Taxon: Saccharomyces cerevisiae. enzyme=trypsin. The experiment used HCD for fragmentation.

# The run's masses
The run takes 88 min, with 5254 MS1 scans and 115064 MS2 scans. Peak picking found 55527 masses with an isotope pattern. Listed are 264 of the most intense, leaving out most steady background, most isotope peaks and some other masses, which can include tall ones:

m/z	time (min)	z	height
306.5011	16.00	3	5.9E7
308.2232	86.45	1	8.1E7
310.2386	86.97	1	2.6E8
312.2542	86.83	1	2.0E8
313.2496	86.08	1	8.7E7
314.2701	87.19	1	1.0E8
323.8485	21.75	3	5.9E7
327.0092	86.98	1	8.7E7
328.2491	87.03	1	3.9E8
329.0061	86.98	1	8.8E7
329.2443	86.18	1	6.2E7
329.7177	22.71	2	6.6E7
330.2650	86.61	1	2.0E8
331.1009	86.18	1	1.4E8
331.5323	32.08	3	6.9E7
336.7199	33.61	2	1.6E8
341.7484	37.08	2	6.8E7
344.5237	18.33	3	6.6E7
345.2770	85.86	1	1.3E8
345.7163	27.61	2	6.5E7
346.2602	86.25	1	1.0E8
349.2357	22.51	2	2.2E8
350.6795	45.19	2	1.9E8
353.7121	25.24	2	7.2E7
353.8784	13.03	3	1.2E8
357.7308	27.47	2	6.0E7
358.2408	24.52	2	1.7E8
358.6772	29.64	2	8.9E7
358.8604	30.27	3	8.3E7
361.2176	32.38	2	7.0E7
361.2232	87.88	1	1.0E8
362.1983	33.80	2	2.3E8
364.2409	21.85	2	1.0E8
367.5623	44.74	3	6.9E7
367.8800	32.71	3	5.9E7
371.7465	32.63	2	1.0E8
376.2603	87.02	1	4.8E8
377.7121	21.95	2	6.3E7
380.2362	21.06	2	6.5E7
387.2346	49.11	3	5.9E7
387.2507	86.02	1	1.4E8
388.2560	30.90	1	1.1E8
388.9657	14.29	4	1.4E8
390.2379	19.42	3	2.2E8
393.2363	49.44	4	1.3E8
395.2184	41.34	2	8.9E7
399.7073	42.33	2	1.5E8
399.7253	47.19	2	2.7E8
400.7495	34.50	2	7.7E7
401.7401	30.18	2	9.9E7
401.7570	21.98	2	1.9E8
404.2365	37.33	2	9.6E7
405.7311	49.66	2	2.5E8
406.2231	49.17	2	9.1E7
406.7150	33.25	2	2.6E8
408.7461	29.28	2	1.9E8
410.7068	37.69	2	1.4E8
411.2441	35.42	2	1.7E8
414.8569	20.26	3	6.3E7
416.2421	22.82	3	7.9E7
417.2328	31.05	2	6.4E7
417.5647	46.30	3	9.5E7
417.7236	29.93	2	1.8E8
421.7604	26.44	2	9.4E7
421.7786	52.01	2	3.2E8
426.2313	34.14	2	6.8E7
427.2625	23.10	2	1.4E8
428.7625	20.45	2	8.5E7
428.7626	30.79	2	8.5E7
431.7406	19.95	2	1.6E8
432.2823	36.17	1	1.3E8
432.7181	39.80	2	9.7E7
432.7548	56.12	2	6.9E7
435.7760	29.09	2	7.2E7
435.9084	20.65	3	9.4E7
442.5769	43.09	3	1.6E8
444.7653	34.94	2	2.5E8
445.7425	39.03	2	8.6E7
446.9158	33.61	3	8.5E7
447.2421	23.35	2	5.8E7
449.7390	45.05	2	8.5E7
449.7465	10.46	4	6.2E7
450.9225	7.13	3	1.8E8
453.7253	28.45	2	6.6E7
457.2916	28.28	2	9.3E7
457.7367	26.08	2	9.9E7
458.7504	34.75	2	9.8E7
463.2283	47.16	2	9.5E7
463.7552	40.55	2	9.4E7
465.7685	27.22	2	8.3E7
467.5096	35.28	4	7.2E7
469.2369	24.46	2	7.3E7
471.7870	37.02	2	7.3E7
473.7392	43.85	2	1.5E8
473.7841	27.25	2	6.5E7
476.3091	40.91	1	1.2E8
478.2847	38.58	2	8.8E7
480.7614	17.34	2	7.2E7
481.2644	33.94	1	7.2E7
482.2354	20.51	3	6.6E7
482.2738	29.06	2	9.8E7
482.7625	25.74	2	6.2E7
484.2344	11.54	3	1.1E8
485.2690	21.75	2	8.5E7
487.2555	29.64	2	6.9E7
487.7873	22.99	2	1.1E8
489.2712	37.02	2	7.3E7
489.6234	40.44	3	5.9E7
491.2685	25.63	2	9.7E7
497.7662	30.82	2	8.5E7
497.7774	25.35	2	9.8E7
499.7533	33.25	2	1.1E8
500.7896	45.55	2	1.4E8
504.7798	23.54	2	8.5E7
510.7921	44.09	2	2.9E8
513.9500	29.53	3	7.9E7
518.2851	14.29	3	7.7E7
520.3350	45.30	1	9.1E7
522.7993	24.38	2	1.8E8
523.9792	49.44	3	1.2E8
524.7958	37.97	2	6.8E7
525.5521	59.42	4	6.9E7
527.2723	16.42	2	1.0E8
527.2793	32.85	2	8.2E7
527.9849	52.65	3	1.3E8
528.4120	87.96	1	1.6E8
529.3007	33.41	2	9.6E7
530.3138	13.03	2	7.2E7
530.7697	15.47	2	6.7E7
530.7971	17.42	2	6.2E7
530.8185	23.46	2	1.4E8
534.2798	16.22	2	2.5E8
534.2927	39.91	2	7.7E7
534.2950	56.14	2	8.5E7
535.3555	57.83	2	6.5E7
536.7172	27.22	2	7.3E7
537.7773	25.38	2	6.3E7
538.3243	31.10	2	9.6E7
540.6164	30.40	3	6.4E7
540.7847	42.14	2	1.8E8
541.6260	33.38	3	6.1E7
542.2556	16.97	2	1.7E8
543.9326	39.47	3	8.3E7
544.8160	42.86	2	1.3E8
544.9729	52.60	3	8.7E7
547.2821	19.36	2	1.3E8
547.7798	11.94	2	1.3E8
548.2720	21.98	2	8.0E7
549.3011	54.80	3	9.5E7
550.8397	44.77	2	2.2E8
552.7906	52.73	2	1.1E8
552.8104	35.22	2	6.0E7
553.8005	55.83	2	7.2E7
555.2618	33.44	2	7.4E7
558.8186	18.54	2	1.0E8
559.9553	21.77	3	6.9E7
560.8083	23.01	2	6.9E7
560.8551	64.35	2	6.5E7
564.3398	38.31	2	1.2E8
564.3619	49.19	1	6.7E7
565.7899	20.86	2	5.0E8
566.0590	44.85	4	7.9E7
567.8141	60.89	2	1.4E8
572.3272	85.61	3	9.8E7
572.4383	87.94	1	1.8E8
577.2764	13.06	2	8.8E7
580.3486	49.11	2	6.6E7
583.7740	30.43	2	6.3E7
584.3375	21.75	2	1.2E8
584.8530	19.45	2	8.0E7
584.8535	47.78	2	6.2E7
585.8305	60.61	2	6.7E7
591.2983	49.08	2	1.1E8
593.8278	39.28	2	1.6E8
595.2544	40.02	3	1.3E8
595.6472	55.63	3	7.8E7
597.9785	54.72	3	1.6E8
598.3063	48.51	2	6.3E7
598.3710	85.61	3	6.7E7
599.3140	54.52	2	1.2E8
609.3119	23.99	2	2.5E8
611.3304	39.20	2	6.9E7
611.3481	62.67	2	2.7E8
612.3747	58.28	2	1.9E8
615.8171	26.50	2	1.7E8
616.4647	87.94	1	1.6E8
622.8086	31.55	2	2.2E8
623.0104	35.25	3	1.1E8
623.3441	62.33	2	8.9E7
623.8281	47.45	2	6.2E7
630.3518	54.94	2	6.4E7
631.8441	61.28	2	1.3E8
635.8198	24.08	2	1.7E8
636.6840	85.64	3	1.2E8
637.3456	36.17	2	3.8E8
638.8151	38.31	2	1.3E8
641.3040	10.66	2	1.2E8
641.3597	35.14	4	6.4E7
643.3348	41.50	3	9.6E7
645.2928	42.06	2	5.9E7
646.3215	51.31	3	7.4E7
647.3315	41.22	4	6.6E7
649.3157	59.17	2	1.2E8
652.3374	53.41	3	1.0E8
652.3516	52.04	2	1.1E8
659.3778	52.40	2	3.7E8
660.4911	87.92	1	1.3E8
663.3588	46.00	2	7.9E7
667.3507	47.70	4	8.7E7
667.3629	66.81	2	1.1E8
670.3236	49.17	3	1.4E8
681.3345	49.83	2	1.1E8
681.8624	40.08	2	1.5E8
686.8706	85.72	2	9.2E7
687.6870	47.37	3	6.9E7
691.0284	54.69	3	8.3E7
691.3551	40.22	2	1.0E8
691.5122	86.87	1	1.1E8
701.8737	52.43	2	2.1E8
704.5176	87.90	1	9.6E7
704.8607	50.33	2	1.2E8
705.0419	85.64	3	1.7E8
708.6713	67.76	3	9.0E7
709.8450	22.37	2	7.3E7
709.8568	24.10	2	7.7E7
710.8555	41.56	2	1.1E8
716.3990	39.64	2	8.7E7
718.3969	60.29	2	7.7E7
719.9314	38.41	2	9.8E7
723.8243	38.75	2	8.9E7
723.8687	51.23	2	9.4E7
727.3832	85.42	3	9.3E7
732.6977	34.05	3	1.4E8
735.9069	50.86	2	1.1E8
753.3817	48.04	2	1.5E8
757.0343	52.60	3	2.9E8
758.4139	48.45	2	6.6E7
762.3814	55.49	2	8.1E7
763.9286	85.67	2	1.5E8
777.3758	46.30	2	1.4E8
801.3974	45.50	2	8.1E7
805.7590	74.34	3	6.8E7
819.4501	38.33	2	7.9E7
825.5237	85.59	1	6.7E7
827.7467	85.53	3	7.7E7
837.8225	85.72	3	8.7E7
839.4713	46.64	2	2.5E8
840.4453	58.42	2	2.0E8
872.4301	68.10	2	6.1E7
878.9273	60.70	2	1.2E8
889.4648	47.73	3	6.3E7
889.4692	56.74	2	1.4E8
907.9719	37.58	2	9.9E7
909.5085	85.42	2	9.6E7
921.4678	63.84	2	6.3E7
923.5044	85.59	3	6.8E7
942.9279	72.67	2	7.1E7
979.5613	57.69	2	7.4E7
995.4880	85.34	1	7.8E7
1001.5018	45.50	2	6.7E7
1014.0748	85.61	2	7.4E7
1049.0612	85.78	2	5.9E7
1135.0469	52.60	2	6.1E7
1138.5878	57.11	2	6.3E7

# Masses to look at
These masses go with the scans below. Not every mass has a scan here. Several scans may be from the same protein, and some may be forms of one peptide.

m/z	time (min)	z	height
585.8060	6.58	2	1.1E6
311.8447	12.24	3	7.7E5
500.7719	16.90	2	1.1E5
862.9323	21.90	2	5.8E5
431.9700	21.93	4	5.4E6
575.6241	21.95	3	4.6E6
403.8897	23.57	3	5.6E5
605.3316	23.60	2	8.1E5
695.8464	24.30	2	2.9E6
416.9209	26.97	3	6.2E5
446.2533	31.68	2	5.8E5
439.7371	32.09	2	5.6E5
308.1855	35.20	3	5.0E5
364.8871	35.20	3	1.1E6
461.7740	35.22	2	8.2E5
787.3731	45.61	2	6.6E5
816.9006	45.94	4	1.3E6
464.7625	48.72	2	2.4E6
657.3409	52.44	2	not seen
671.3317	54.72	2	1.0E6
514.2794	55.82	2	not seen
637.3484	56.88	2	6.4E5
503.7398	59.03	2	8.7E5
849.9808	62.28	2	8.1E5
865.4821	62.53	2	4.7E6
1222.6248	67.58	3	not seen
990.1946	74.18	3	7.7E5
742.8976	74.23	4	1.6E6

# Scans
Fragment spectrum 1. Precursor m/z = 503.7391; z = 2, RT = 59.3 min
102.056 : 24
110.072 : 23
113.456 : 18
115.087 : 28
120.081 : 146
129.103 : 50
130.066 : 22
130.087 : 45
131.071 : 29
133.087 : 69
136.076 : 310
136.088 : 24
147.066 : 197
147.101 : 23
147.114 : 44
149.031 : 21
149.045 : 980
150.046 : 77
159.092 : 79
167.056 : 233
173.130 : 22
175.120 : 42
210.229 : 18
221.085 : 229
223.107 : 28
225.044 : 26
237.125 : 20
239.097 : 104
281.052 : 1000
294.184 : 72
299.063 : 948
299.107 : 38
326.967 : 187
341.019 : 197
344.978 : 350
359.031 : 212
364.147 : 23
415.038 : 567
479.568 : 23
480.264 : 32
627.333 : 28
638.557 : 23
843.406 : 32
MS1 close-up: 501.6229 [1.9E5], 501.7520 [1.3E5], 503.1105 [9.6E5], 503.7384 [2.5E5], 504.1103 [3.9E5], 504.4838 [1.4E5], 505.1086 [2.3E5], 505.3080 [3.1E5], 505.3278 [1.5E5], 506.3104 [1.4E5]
Explained peaks:
- E immonium, 102.056
- F immonium, 120.081
- y1-H2O, 129.103
- y1-NH3, 130.087
- Y immonium, 136.076
- y1, 147.114
- W immonium, 159.092
- a2, 223.107
- y2, 294.184
- y3, 480.264
- y4, 627.333
- y6, 843.406
ID: YSEFWFK - 0.90
Source protein: ATPase expression protein 2, mitochondrial (AEP2, P22136)

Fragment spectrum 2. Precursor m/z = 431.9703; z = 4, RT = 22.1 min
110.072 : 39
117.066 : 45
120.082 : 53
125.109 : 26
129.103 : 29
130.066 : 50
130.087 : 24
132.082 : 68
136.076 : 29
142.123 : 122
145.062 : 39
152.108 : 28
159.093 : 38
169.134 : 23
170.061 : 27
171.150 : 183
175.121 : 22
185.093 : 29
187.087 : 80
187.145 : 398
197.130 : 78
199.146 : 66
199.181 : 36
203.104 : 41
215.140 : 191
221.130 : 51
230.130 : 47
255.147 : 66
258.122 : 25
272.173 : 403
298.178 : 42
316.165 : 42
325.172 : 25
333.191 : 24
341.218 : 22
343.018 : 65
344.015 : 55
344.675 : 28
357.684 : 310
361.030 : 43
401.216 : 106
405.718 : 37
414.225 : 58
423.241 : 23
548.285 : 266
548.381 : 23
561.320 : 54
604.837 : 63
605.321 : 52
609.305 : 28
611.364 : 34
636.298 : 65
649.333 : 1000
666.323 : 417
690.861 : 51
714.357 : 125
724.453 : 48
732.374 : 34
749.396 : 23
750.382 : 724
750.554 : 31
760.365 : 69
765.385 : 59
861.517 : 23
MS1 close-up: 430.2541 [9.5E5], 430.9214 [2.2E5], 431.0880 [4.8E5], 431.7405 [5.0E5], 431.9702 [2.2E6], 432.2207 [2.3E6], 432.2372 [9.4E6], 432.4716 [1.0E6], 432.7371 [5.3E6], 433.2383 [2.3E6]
Explained peaks:
- H immonium, 110.072
- y1-H2O, 129.103
- y1-NH3, 130.087
- Y immonium, 136.076
- W immonium, 159.093
- a2, 230.130
- b2, 258.122
- y3, 341.218
- y9++, 561.320
- y10++, 604.837
- y5, 611.364
- y12++, 690.861
- y6, 724.453
- y7, 861.517
ID: AWSGDSPYHLNRPPK - 0.90
Source protein: Large ribosomal subunit protein uL5m (MRPL7, P36519)
Probably co-isolated: ITTFEPR (2+, m/z 432.24): y1 175.121, b2 215.140, y2 272.173, y3 401.216, y4 548.285, y5 649.333, y6 750.382

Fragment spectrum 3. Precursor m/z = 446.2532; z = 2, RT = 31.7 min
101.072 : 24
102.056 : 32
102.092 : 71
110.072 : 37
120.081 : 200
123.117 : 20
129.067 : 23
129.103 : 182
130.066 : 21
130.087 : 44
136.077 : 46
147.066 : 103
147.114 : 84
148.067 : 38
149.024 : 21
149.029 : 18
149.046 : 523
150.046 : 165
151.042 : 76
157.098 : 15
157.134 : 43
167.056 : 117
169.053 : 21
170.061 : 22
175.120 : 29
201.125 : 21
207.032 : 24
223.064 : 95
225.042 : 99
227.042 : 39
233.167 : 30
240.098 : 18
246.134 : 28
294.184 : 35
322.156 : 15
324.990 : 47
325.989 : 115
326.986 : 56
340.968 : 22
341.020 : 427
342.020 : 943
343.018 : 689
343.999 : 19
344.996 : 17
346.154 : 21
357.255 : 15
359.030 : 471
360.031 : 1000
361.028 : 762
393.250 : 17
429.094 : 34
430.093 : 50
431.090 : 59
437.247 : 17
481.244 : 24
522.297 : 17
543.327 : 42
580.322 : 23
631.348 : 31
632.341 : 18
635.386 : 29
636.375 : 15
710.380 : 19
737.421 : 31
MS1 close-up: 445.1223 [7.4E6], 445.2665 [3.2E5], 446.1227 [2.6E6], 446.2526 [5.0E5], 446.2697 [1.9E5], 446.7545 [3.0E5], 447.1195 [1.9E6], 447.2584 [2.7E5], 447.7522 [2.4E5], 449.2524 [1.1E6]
Explained peaks:
- a1, 101.072
- E immonium, 102.056
- F immonium, 120.081
- y1-H2O, 129.103
- y1-NH3, 130.087
- y1, 147.114
- b2-NH3, 240.098
- y2, 294.184
- y3, 393.250
- precursor-H2O++, 437.247
- b4-H2O, 481.244
- y4, 522.297
- y5, 635.386
ID: QQLEVFK - 0.90
Source protein: Mitochondrial aspartate-glutamate transporter AGC1 (AGC1, Q12482)

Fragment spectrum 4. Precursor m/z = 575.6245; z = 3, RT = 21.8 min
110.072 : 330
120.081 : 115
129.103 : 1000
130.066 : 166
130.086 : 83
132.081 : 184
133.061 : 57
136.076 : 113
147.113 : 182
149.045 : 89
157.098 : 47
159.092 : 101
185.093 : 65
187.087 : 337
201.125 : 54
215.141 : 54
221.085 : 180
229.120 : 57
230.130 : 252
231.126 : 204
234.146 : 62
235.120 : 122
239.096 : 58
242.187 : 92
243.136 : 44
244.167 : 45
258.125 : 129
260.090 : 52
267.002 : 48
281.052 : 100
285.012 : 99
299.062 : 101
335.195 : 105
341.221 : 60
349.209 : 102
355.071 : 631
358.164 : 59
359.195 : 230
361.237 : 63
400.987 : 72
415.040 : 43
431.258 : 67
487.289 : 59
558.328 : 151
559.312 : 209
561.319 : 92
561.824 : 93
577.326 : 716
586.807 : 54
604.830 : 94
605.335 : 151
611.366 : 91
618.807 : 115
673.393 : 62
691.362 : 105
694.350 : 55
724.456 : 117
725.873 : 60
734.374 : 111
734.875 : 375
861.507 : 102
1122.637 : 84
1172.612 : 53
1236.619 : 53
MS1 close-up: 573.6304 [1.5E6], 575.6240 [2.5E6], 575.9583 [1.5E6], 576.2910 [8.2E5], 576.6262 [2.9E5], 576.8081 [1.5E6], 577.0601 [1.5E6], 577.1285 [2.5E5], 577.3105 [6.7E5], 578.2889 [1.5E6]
The same neutral mass as scan 2, at another charge and at about the same time. Shared peaks include scan 2's b2, y3, y5, y6, y7, y9++ and y10++.
Explained peaks:
- H immonium, 110.072
- y1-H2O, 129.103
- y1-NH3, 130.086
- Y immonium, 136.076
- y1, 147.113
- W immonium, 159.092
- a2, 230.130
- y2, 244.167
- b2, 258.125
- SGD internal, 260.090
- y3, 341.221
- y7++, 431.258
- y9++, 561.319
- y9++ 13C, 561.824
- y10++, 604.830
- y5, 611.366
- y6, 724.456
- y13++, 734.374
- y7, 861.507
ID: AWSGDSPYHLNRPPK - 0.99
Source protein: Large ribosomal subunit protein uL5m (MRPL7, P36519)

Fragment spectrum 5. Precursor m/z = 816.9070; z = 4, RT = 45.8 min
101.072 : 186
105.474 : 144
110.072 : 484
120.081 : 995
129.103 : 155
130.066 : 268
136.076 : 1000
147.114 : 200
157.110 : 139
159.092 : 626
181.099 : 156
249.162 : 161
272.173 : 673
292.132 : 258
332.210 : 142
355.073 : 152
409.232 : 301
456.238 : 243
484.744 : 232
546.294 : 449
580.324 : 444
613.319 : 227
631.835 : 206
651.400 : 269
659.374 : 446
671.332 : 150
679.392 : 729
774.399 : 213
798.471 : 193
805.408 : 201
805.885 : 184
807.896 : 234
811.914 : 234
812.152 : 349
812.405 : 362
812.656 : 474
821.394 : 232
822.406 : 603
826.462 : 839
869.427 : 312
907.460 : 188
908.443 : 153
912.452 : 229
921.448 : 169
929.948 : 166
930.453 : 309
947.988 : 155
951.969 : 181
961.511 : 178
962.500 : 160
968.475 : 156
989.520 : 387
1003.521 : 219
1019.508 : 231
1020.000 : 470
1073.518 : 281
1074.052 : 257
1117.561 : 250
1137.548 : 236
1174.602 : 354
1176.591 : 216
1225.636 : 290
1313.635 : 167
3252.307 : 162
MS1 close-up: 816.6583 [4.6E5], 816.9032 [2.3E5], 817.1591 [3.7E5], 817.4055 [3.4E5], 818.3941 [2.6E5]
Explained peaks: no ion series assigned
ID: none found

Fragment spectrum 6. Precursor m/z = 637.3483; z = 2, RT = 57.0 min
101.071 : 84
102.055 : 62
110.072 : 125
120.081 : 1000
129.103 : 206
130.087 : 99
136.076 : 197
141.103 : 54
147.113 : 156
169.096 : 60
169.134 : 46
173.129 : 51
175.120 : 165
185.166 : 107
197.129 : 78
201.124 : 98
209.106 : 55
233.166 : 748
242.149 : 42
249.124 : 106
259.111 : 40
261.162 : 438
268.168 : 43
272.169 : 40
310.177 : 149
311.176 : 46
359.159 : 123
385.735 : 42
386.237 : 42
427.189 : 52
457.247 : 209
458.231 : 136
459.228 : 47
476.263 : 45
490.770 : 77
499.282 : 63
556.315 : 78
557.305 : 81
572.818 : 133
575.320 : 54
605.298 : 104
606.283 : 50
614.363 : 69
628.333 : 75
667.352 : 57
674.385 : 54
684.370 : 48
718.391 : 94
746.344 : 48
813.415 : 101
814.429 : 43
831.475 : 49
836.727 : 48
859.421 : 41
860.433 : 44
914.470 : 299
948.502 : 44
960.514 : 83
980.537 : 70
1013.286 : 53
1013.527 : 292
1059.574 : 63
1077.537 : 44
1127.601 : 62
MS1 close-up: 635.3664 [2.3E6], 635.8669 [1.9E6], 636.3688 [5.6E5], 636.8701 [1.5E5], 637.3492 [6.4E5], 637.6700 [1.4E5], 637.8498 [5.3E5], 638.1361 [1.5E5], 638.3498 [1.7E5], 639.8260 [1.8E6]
Explained peaks:
- Q immonium, 101.071
- E immonium, 102.055
- F immonium, 120.081
- y1-H2O, 129.103
- y1-NH3, 130.087
- Y immonium, 136.076
- y1, 147.113
- VT-CO internal, 173.129
- VT internal, 201.124
- a2, 233.166
- b2, 261.162
- y2, 310.177
- TEQ internal, 359.159
- y3, 457.247
- y4, 556.315
- precursor-H2O++, 628.333
- y5-NH3, 667.352
- y5, 684.370
- b6, 718.391
- y6, 813.415
- y7, 914.470
- y8, 1013.527
ID: FLVTEQVFYK - 0.99
Source protein: Bis(5'-adenosyl)-triphosphatase (HNT2, P49775)

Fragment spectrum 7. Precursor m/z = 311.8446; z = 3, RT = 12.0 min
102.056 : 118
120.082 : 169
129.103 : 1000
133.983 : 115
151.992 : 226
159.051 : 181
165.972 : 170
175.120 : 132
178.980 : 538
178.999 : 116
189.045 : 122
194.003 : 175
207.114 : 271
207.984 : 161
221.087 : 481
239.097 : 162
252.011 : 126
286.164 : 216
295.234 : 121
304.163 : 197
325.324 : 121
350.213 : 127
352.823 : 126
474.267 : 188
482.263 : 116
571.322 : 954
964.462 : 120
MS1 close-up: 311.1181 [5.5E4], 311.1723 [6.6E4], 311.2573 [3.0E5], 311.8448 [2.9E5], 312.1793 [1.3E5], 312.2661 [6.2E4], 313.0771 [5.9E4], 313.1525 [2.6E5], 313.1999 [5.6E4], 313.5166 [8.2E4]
Explained peaks:
- E immonium, 102.056
- F immonium, 120.082
- y1, 175.120
- a2, 207.114
- y5++, 286.164
- y2, 304.163
- y6++, 350.213
- y4, 474.267
- y5, 571.322
ID: SFKPGIER - 0.99
Source protein: ATPase expression protein 2, mitochondrial (AEP2, P22136)

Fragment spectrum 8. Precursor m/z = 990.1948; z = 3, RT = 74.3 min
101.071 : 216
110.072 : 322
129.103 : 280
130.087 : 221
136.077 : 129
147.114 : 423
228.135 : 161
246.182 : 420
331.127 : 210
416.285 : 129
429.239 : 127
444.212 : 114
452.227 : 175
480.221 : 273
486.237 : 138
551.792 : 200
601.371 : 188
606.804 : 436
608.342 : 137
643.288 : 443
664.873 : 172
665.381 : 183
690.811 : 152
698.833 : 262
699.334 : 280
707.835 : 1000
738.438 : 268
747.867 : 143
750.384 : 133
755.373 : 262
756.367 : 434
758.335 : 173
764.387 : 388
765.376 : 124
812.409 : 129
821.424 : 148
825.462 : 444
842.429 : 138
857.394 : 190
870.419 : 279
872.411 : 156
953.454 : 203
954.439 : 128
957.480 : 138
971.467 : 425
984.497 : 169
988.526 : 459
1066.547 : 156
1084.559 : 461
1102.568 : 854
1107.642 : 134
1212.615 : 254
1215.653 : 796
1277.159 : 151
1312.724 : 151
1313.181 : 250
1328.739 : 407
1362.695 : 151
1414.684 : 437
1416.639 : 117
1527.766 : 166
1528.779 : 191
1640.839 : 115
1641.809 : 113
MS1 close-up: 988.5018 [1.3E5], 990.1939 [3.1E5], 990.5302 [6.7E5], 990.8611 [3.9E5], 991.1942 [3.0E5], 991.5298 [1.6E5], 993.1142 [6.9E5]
Explained peaks:
- Q immonium, 101.071
- H immonium, 110.072
- y1-H2O, 129.103
- y1-NH3, 130.087
- Y immonium, 136.077
- y1, 147.114
- b2, 228.135
- y2, 246.182
- QSD internal, 331.127
- y4, 416.285
- SDLL internal, 429.239
- LQSD internal, 444.212
- a4, 452.227
- b4, 480.221
- b8++, 486.237
- y10++, 551.792
- y6, 601.371
- b10++, 606.804
- y11++, 608.342
- b5, 643.288
- y12++, 664.873
- y12++ 13C, 665.381
- b12-H2O++, 698.833
- b12-NH3++, 699.334
- b12++, 707.835
- y7, 738.438
- b13-H2O++, 755.373
- b6, 756.367
- b13++, 764.387
- b14-NH3++, 812.409
- y8, 825.462
- b7, 870.419
- b8-H2O, 953.454
- b8-NH3, 954.439
- b8, 971.467
- precursor-NH3+++, 984.497
- y9, 988.526
- b9-H2O, 1066.547
- b9, 1084.559
- y10, 1102.568
- b10, 1212.615
- y11, 1215.653
- b22++, 1277.159
- y12, 1328.739
- y24-NH3++, 1362.695
- b12, 1414.684
- b13, 1527.766
- b13 13C, 1528.779
- b14, 1640.839
ID: LNDHYLNTLQSDLLLINYSHNAAVVK - 0.99
Source protein: Large ribosomal subunit protein uL5m (MRPL7, P36519)

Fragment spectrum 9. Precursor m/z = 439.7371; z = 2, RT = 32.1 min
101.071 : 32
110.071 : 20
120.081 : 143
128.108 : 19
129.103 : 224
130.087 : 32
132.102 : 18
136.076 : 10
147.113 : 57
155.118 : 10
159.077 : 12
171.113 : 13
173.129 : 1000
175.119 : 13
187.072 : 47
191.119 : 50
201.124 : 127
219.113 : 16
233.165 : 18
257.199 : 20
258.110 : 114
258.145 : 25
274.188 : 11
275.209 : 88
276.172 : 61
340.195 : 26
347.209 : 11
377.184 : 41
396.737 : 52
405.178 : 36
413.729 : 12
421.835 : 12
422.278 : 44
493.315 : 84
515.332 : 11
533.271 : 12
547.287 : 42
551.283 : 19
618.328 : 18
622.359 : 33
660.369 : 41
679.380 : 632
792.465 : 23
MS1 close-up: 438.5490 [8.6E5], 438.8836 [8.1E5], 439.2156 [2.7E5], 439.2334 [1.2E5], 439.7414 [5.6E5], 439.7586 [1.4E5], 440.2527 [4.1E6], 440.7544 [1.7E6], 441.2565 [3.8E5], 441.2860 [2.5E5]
Explained peaks: no ion series assigned
ID: not identified

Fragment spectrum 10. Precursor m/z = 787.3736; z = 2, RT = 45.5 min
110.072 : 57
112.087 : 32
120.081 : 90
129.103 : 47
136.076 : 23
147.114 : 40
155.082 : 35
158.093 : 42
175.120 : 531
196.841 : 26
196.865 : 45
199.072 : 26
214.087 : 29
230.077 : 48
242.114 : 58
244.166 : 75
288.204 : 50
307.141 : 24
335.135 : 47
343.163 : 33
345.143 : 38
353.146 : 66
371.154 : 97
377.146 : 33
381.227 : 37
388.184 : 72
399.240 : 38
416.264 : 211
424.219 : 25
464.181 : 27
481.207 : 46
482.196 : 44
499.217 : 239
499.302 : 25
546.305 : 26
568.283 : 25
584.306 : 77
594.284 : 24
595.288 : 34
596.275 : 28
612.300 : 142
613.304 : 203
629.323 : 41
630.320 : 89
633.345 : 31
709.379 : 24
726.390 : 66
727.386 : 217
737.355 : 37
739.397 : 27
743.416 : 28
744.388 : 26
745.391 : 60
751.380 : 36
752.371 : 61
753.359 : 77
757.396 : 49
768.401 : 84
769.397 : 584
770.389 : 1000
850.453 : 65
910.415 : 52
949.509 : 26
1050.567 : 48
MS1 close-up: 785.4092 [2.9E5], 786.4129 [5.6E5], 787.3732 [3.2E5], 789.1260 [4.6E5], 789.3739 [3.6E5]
Explained peaks:
- F immonium, 120.081
- y1-H2O, 129.103
- Y immonium, 136.076
- y1, 147.114
- b2, 230.077
- b3, 377.146
- y3, 424.219
- y6, 737.355
- y7, 850.453
- y8, 949.509
- y9, 1050.567
ID: NDFM[Oxidation]TVLNAQYNK - 0.90
Source protein: Mitochondrial aspartate-glutamate transporter AGC1 (AGC1, Q12482)

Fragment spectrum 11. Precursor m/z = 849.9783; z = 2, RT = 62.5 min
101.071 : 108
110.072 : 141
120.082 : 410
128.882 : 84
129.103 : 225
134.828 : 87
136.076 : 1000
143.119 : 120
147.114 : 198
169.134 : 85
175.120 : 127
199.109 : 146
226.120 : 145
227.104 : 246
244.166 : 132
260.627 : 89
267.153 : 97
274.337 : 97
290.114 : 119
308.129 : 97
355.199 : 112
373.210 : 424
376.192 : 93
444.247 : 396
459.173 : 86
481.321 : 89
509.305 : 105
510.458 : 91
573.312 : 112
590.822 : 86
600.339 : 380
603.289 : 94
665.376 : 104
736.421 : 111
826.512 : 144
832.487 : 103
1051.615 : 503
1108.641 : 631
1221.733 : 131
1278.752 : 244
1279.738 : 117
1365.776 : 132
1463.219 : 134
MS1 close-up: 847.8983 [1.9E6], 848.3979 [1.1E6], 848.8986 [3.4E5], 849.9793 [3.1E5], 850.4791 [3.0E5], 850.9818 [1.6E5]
Explained peaks:
- Q immonium, 101.071
- y1-H2O, 129.103
- Y immonium, 136.076
- a2, 143.119
- y1, 147.114
- PE-CO internal, 199.109
- PQ internal, 226.120
- PE internal, 227.104
- YSG-H2O internal, 290.114
- YSG internal, 308.129
- y3-H2O, 355.199
- y3, 373.210
- y4, 444.247
- b6-H2O, 573.312
- y6, 600.339
- y8, 826.512
- y10, 1051.615
- y11, 1108.641
- y12, 1221.733
- y13, 1278.752
- y14, 1365.776
ID: GLYSGLGPQLIGVAPEK - 0.99
Source protein: Mitochondrial aspartate-glutamate transporter AGC1 (AGC1, Q12482)

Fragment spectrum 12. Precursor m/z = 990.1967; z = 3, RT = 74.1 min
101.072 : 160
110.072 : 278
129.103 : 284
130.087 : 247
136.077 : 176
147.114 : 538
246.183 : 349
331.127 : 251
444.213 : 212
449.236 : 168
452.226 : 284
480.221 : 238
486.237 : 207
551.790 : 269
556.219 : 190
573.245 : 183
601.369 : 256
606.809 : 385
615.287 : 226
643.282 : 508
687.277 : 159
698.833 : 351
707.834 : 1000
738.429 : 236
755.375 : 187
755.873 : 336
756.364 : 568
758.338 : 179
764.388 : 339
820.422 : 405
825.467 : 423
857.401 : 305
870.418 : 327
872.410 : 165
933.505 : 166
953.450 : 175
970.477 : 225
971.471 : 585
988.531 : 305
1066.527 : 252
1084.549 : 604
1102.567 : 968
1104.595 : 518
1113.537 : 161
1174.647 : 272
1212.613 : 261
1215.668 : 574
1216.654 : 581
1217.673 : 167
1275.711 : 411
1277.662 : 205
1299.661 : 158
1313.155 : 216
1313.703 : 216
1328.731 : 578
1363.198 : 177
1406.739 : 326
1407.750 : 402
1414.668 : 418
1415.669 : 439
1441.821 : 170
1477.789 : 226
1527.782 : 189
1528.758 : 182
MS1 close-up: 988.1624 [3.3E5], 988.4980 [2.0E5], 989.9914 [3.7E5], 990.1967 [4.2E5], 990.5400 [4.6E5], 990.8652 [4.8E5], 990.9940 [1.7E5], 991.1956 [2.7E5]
The same precursor as scan 8 and at about the same time. Recurring here: that scan's y6, y7, y8, y9, y10, y10++, y11 and y12.
Explained peaks:
- Q immonium, 101.072
- H immonium, 110.072
- y1-H2O, 129.103
- y1-NH3, 130.087
- Y immonium, 136.077
- y1, 147.114
- y2, 246.183
- QSD internal, 331.127
- LQSD internal, 444.213
- a4, 452.226
- b4, 480.221
- b8++, 486.237
- y10++, 551.790
- y6, 601.369
- b10++, 606.809
- b5, 643.282
- b12-H2O++, 698.833
- b12++, 707.834
- y7, 738.429
- b13-H2O++, 755.375
- b13-NH3++, 755.873
- b6, 756.364
- b13++, 764.388
- y8, 825.467
- b7, 870.418
- b8-H2O, 953.450
- b8, 971.471
- y9, 988.531
- b9-H2O, 1066.527
- b9, 1084.549
- y10, 1102.567
- b10, 1212.613
- y11, 1215.668
- b11, 1299.661
- y23++, 1313.703
- y12, 1328.731
- b12, 1414.668
- b12 13C, 1415.669
- y13, 1441.821
- b13, 1527.782
ID: LNDHYLNTLQSDLLLINYSHNAAVVK - 0.99
Source protein: Large ribosomal subunit protein uL5m (MRPL7, P36519)

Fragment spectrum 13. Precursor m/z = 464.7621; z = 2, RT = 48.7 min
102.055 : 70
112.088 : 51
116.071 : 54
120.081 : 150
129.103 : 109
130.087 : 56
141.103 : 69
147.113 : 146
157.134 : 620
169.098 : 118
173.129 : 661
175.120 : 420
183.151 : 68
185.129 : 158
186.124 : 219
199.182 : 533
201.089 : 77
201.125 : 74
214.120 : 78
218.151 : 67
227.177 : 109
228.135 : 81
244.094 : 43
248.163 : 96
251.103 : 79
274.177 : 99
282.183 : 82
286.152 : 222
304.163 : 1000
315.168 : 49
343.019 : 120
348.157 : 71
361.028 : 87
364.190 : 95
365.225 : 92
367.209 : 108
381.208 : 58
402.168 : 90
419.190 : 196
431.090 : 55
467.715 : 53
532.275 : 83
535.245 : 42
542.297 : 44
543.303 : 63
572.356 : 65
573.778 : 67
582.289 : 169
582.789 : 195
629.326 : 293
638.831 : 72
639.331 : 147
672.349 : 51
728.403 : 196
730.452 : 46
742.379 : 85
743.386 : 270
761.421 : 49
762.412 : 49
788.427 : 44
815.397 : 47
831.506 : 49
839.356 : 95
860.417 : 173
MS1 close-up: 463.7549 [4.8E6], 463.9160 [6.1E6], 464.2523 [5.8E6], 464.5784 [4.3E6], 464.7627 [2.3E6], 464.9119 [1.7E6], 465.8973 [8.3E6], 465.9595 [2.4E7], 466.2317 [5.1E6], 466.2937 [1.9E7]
Explained peaks:
- F immonium, 120.081
- y1-H2O, 129.103
- y1-NH3, 130.087
- y1, 147.113
- a2, 173.129
- b2, 201.125
- y2, 218.151
- y6, 728.403
ID: SISYLFAK - 0.98
Source protein: ATPase expression protein 2, mitochondrial (AEP2, P22136)

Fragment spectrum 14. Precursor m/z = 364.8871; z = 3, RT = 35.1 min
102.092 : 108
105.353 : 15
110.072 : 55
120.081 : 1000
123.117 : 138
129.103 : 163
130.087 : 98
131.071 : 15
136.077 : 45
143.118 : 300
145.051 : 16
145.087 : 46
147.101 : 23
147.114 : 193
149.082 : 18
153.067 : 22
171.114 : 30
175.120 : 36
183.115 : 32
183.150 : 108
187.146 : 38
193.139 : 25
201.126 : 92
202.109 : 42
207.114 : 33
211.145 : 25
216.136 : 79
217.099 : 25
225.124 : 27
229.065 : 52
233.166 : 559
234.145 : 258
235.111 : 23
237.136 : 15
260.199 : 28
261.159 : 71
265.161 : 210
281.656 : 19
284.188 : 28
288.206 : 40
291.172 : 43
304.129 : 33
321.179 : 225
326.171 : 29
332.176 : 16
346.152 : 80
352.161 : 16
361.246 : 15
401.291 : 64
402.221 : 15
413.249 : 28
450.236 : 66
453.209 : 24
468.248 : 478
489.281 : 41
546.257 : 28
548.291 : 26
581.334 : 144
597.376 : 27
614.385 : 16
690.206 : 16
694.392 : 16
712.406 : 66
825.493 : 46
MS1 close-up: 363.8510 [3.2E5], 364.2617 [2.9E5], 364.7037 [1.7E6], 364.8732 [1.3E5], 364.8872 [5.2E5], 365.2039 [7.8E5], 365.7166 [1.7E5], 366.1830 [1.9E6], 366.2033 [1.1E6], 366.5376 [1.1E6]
Explained peaks:
- H immonium, 110.072
- y1-H2O, 129.103
- y1-NH3, 130.087
- a2, 143.118
- y1, 147.114
- b2, 171.114
- y2, 260.199
- y3, 361.246
- y7++, 413.249
- y5, 597.376
- y6-H2O, 694.392
- y6, 712.406
- y7, 825.493
ID: GIPIDVHTLK - 0.99
Source protein: ATPase expression protein 2, mitochondrial (AEP2, P22136)

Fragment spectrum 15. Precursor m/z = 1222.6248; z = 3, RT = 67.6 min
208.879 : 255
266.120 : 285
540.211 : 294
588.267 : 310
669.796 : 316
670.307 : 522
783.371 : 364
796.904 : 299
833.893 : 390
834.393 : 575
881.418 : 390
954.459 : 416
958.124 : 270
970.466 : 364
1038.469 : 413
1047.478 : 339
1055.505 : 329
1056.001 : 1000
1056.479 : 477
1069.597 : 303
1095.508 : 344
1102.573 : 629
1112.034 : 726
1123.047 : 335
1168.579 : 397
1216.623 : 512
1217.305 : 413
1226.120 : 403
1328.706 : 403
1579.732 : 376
Explained peaks:
- b5, 540.211
- b10++, 588.267
- b11++, 669.796
- b13++, 783.371
- b14++, 833.893
- b14++ 13C, 834.393
- b15-H2O++, 881.418
- b16++, 954.459
- b9, 1038.469
- b18++, 1055.505
- b18++ 13C, 1056.001
- y10, 1102.573
- b19++, 1112.034
- b20++, 1168.579
- b21-NH3++, 1216.623
ID: DTHADRLNDHYLNTLQSDLLLINYSHNAAVVK isolated at M+2 - 0.45; else DTHADRLNDHYLNTLQSDLLLINYSHN[Deamidated]AAVVK isolated at M+1 - 0.25; else DTHADRLNDHYLNTLQSDLLLIN[Deamidated]YSHNAAVVK isolated at M+1 - 0.20
The 1 Da shift has two readings: isotope or deamidation.
Source protein: Large ribosomal subunit protein uL5m (MRPL7, P36519)

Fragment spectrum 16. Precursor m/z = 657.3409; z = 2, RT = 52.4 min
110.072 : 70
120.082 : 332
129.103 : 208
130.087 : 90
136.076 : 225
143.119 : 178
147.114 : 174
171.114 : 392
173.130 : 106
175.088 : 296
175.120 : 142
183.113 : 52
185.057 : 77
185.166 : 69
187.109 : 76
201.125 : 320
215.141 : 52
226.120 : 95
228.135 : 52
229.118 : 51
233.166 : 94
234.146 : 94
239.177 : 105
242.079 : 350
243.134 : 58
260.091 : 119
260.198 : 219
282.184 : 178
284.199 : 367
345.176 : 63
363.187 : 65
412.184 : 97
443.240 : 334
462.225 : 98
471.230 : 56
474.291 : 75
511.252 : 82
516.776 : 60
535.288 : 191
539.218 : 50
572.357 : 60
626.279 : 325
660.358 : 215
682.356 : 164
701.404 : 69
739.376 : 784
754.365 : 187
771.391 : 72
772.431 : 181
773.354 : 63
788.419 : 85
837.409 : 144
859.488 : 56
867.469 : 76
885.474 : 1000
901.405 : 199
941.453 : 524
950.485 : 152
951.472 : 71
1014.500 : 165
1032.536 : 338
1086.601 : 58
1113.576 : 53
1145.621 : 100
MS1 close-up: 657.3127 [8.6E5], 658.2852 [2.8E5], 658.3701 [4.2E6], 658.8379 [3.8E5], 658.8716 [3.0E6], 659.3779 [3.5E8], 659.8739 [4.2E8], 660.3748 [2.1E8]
Explained peaks:
- y1-H2O, 129.103
- y1-NH3, 130.087
- Y immonium, 136.076
- y1, 147.114
- a2, 173.130
- b2-H2O, 183.113
- b2, 201.125
- y2, 234.146
- b3-H2O, 282.184
- y3-H2O, 345.176
- y3, 363.187
- y6, 754.365
- y7-CH4SO, 837.409
- y7, 901.405
- y8-CH4SO, 950.485
- y8, 1014.500
- y9, 1113.576
ID: LSVLM[Oxidation]YDLESK - 0.99
Source protein: Magnesium transporter MRS2, mitochondrial (MRS2, Q01926)

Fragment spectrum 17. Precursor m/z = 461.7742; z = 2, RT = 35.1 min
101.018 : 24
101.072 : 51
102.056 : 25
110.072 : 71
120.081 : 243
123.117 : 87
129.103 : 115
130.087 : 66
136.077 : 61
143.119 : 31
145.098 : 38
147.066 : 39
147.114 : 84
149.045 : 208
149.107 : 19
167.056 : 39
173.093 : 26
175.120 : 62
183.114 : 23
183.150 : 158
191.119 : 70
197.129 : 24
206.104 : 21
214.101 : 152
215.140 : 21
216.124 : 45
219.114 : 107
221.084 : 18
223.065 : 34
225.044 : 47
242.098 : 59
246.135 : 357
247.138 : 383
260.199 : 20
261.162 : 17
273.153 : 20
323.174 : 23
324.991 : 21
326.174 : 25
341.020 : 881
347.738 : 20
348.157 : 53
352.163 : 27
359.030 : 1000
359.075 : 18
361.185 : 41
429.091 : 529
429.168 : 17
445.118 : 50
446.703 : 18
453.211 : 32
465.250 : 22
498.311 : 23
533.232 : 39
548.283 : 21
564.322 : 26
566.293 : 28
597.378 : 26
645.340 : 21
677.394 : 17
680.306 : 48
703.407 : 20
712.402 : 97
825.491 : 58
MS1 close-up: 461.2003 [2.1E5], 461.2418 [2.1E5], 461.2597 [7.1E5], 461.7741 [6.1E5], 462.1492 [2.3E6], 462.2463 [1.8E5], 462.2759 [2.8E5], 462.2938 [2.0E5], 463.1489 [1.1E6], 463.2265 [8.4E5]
Relative to scan 14, the neutral mass is about 170.11 Da lighter. The two peak together, so the shorter may have broken off the longer in the ion source. Recurring here: that scan's y1, y2, y5, y6 and y7.
Explained peaks:
- H immonium, 110.072
- y1-H2O, 129.103
- y1-NH3, 130.087
- y1, 147.114
- a2, 183.150
- y2, 260.199
- b6-H2O++, 323.174
- b3, 326.174
- y4, 498.311
- y5, 597.378
- b6-H2O, 645.340
- y6, 712.402
- y7, 825.491
ID: PIDVHTLK - 0.85; else anything else - 0.15
Source protein: ATPase expression protein 2, mitochondrial (AEP2, P22136)

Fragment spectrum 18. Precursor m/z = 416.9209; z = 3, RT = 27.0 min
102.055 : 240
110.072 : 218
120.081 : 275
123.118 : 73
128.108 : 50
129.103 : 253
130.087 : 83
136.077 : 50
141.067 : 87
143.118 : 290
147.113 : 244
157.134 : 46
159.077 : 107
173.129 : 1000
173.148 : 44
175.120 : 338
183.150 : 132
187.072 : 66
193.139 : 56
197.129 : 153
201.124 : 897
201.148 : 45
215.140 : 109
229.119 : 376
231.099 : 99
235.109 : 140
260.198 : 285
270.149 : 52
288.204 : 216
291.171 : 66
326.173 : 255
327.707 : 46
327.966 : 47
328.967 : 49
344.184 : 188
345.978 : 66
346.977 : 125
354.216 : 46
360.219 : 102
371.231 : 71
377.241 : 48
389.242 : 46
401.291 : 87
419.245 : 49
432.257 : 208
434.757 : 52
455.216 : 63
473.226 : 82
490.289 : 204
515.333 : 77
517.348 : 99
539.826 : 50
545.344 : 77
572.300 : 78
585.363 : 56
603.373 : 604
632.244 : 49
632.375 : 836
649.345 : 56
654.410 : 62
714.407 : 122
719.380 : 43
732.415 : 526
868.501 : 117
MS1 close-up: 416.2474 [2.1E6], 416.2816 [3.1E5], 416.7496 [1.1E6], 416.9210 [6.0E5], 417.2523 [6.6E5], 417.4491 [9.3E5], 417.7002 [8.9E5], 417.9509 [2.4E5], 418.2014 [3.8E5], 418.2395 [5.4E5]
Explained peaks:
- H immonium, 110.072
- a2, 143.118
- y1, 175.120
- y5++, 327.707
- y9+++, 360.219
- y6++, 377.241
- y7++, 434.757
- y4, 517.348
- y9++, 539.826
- y5, 654.410
- b7-H2O, 714.407
- b7, 732.415
- y7, 868.501
ID: GIPIDVHTLKR - 0.98
Source protein: ATPase expression protein 2, mitochondrial (AEP2, P22136)

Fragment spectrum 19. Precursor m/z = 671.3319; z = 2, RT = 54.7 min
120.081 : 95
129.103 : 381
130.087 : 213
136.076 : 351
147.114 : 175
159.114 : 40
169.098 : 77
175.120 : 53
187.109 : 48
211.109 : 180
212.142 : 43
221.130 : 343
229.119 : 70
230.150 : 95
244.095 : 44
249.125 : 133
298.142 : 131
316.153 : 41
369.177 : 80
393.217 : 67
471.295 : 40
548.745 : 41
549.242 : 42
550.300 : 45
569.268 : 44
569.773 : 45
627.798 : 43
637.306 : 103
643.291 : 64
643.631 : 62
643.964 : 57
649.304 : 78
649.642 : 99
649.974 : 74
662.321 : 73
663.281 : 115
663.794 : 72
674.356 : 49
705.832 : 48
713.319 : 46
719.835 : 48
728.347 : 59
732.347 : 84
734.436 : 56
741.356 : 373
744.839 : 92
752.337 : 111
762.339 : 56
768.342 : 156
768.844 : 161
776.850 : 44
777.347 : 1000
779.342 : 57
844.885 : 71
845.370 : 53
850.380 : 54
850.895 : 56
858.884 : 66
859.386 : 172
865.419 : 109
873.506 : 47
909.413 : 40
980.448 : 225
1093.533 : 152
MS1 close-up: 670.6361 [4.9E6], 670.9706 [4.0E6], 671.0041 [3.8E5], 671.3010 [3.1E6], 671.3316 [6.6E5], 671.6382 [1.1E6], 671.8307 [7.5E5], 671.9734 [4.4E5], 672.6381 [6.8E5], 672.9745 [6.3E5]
Explained peaks:
- F immonium, 120.081
- y1, 175.120
- a2, 221.130
- b2, 249.125
- y5, 637.306
- precursor-H2O++, 662.321
- y6, 752.337
- y7, 865.419
- y8, 980.448
- y9, 1093.533
ID: TFIDLDNNFSR - 0.99
Source protein: Mitochondrial aspartate-glutamate transporter AGC1 (AGC1, Q12482)

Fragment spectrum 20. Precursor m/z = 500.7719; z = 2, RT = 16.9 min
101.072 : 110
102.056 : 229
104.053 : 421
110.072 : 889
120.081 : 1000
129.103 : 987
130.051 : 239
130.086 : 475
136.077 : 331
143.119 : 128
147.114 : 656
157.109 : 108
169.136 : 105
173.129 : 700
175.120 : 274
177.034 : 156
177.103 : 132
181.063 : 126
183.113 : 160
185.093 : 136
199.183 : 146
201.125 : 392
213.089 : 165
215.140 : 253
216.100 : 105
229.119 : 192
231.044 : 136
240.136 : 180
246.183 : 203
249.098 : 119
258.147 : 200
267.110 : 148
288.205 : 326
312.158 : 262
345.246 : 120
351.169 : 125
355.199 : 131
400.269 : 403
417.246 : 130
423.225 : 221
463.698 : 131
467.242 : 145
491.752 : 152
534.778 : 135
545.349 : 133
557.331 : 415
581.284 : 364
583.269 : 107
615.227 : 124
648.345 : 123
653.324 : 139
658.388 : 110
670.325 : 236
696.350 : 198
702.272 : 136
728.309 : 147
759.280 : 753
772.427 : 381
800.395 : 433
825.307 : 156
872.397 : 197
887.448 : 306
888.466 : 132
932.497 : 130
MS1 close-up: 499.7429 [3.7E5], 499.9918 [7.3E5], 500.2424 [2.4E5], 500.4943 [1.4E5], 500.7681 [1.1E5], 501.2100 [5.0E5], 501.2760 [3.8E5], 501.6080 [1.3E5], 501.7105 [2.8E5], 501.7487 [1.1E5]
Explained peaks:
- y1-H2O, 129.103
- y1-NH3, 130.086
- y1, 147.114
- a2, 201.125
- b2, 229.119
- y2, 246.183
- y3, 345.246
- y5, 557.331
- y6, 658.388
- y7, 772.427
- y8, 887.448
ID: LDNTPDVVK - 0.99
Source protein: Isocitrate dehydrogenase [NADP] cytoplasmic (IDP2, P41939)

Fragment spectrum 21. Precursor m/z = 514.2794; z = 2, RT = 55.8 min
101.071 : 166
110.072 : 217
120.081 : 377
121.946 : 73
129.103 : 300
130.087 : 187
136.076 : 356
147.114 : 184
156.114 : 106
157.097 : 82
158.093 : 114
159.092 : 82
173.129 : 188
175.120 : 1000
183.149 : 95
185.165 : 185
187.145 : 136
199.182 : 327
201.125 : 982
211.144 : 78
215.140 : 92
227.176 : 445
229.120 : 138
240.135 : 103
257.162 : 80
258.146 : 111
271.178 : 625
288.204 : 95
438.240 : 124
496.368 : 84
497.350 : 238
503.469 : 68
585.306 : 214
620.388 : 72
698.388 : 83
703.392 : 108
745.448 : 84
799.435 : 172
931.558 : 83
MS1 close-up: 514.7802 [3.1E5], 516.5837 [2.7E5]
Explained peaks:
- Q immonium, 101.071
- F immonium, 120.081
- y1-H2O, 129.103
- y1-NH3, 130.087
- Y immonium, 136.076
- y1, 147.114
- a2, 201.125
- b2, 229.120
- y2-H2O, 257.162
- y2-NH3, 258.146
- y3, 438.240
- y4, 585.306
- y5, 698.388
- y6, 799.435
ID: DLTLFYQK - 0.99
Source protein: Magnesium transporter MRS2, mitochondrial (MRS2, Q01926)

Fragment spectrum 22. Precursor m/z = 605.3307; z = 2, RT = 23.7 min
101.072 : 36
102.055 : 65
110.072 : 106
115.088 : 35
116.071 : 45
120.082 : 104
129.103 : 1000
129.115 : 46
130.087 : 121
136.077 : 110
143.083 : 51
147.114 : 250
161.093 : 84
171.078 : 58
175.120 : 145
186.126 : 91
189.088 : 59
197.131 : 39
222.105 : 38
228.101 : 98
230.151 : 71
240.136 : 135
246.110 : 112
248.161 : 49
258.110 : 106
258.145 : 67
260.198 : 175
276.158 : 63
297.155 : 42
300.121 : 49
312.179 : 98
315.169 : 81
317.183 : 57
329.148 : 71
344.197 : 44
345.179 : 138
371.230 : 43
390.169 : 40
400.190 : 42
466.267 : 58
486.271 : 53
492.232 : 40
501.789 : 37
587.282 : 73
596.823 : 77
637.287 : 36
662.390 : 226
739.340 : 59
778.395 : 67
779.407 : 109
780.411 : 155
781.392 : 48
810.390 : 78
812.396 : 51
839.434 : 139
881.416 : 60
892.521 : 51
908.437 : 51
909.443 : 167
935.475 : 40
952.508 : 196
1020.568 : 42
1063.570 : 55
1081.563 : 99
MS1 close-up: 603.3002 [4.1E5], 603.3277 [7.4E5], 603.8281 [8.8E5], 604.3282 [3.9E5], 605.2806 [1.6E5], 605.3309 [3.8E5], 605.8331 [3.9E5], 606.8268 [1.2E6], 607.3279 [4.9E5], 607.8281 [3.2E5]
Explained peaks:
- E immonium, 102.055
- F immonium, 120.082
- y1-H2O, 129.103
- y1-NH3, 130.087
- y1, 147.114
- a2, 230.151
- b2-H2O, 240.136
- b2, 258.145
- y2, 260.198
- b7++, 345.179
- b3, 371.230
- precursor-NH3++, 596.823
- y8, 839.434
- y9-NH3, 935.475
- y9, 952.508
- y10, 1081.563
ID: KELGSSSFNLK - 0.99
Source protein: Mitochondrial aspartate-glutamate transporter AGC1 (AGC1, Q12482)

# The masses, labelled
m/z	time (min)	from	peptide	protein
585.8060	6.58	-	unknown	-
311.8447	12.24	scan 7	SFKPGIER	AEP2
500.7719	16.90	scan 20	LDNTPDVVK	IDP2
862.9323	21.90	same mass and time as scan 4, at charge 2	AWSGDSPYHLNRPPK	MRPL7
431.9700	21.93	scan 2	AWSGDSPYHLNRPPK	MRPL7
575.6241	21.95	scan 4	AWSGDSPYHLNRPPK	MRPL7
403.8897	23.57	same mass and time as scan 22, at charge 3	KELGSSSFNLK	AGC1
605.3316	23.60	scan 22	KELGSSSFNLK	AGC1
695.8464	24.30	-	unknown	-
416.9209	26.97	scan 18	GIPIDVHTLKR	AEP2
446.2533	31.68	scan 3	QQLEVFK	AGC1
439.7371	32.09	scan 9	unknown	-
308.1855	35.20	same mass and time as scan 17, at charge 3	PIDVHTLK	AEP2
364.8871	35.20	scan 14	GIPIDVHTLK	AEP2
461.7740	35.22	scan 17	PIDVHTLK	AEP2
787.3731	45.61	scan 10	NDFM[Oxidation]TVLNAQYNK	AGC1
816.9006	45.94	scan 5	unknown	-
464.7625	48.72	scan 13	SISYLFAK	AEP2
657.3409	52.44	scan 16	LSVLM[Oxidation]YDLESK	MRS2
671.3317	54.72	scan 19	TFIDLDNNFSR	AGC1
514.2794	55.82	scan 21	DLTLFYQK	MRS2
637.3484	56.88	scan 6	FLVTEQVFYK	HNT2
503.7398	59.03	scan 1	YSEFWFK	AEP2
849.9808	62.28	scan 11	GLYSGLGPQLIGVAPEK	AGC1
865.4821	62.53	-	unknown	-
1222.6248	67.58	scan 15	DTHADRLNDHYLNTLQSDLLLINYSHNAAVVK isolated at M+2 (uncertain)	MRPL7
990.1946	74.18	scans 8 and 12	LNDHYLNTLQSDLLLINYSHNAAVVK	MRPL7
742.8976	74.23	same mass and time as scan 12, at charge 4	LNDHYLNTLQSDLLLINYSHNAAVVK	MRPL7

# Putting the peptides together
- Scans 1, 7, 13, 14, 17 and 18: 6 peptides of ATPase expression protein 2, mitochondrial (AEP2, P22136). These scans cover residues 94-104, 119-126, 166-172 and 476-483 of its 580 residues.
- Scans 2, 4, 8, 12 and 15: 3 peptides of Large ribosomal subunit protein uL5m (MRPL7, P36519). These scans cover residues 63-94 and 100-114 of its 292 residues.
- Scans 3, 10, 11, 19 and 22: 5 peptides of Mitochondrial aspartate-glutamate transporter AGC1 (AGC1, Q12482). These scans cover residues 13-19, 156-166, 359-371, 585-601 and 874-884 of its 902 residues.
- Scans 16 and 21: 2 peptides of Magnesium transporter MRS2, mitochondrial (MRS2, Q01926). These scans cover residues 149-159 and 222-229 of its 470 residues.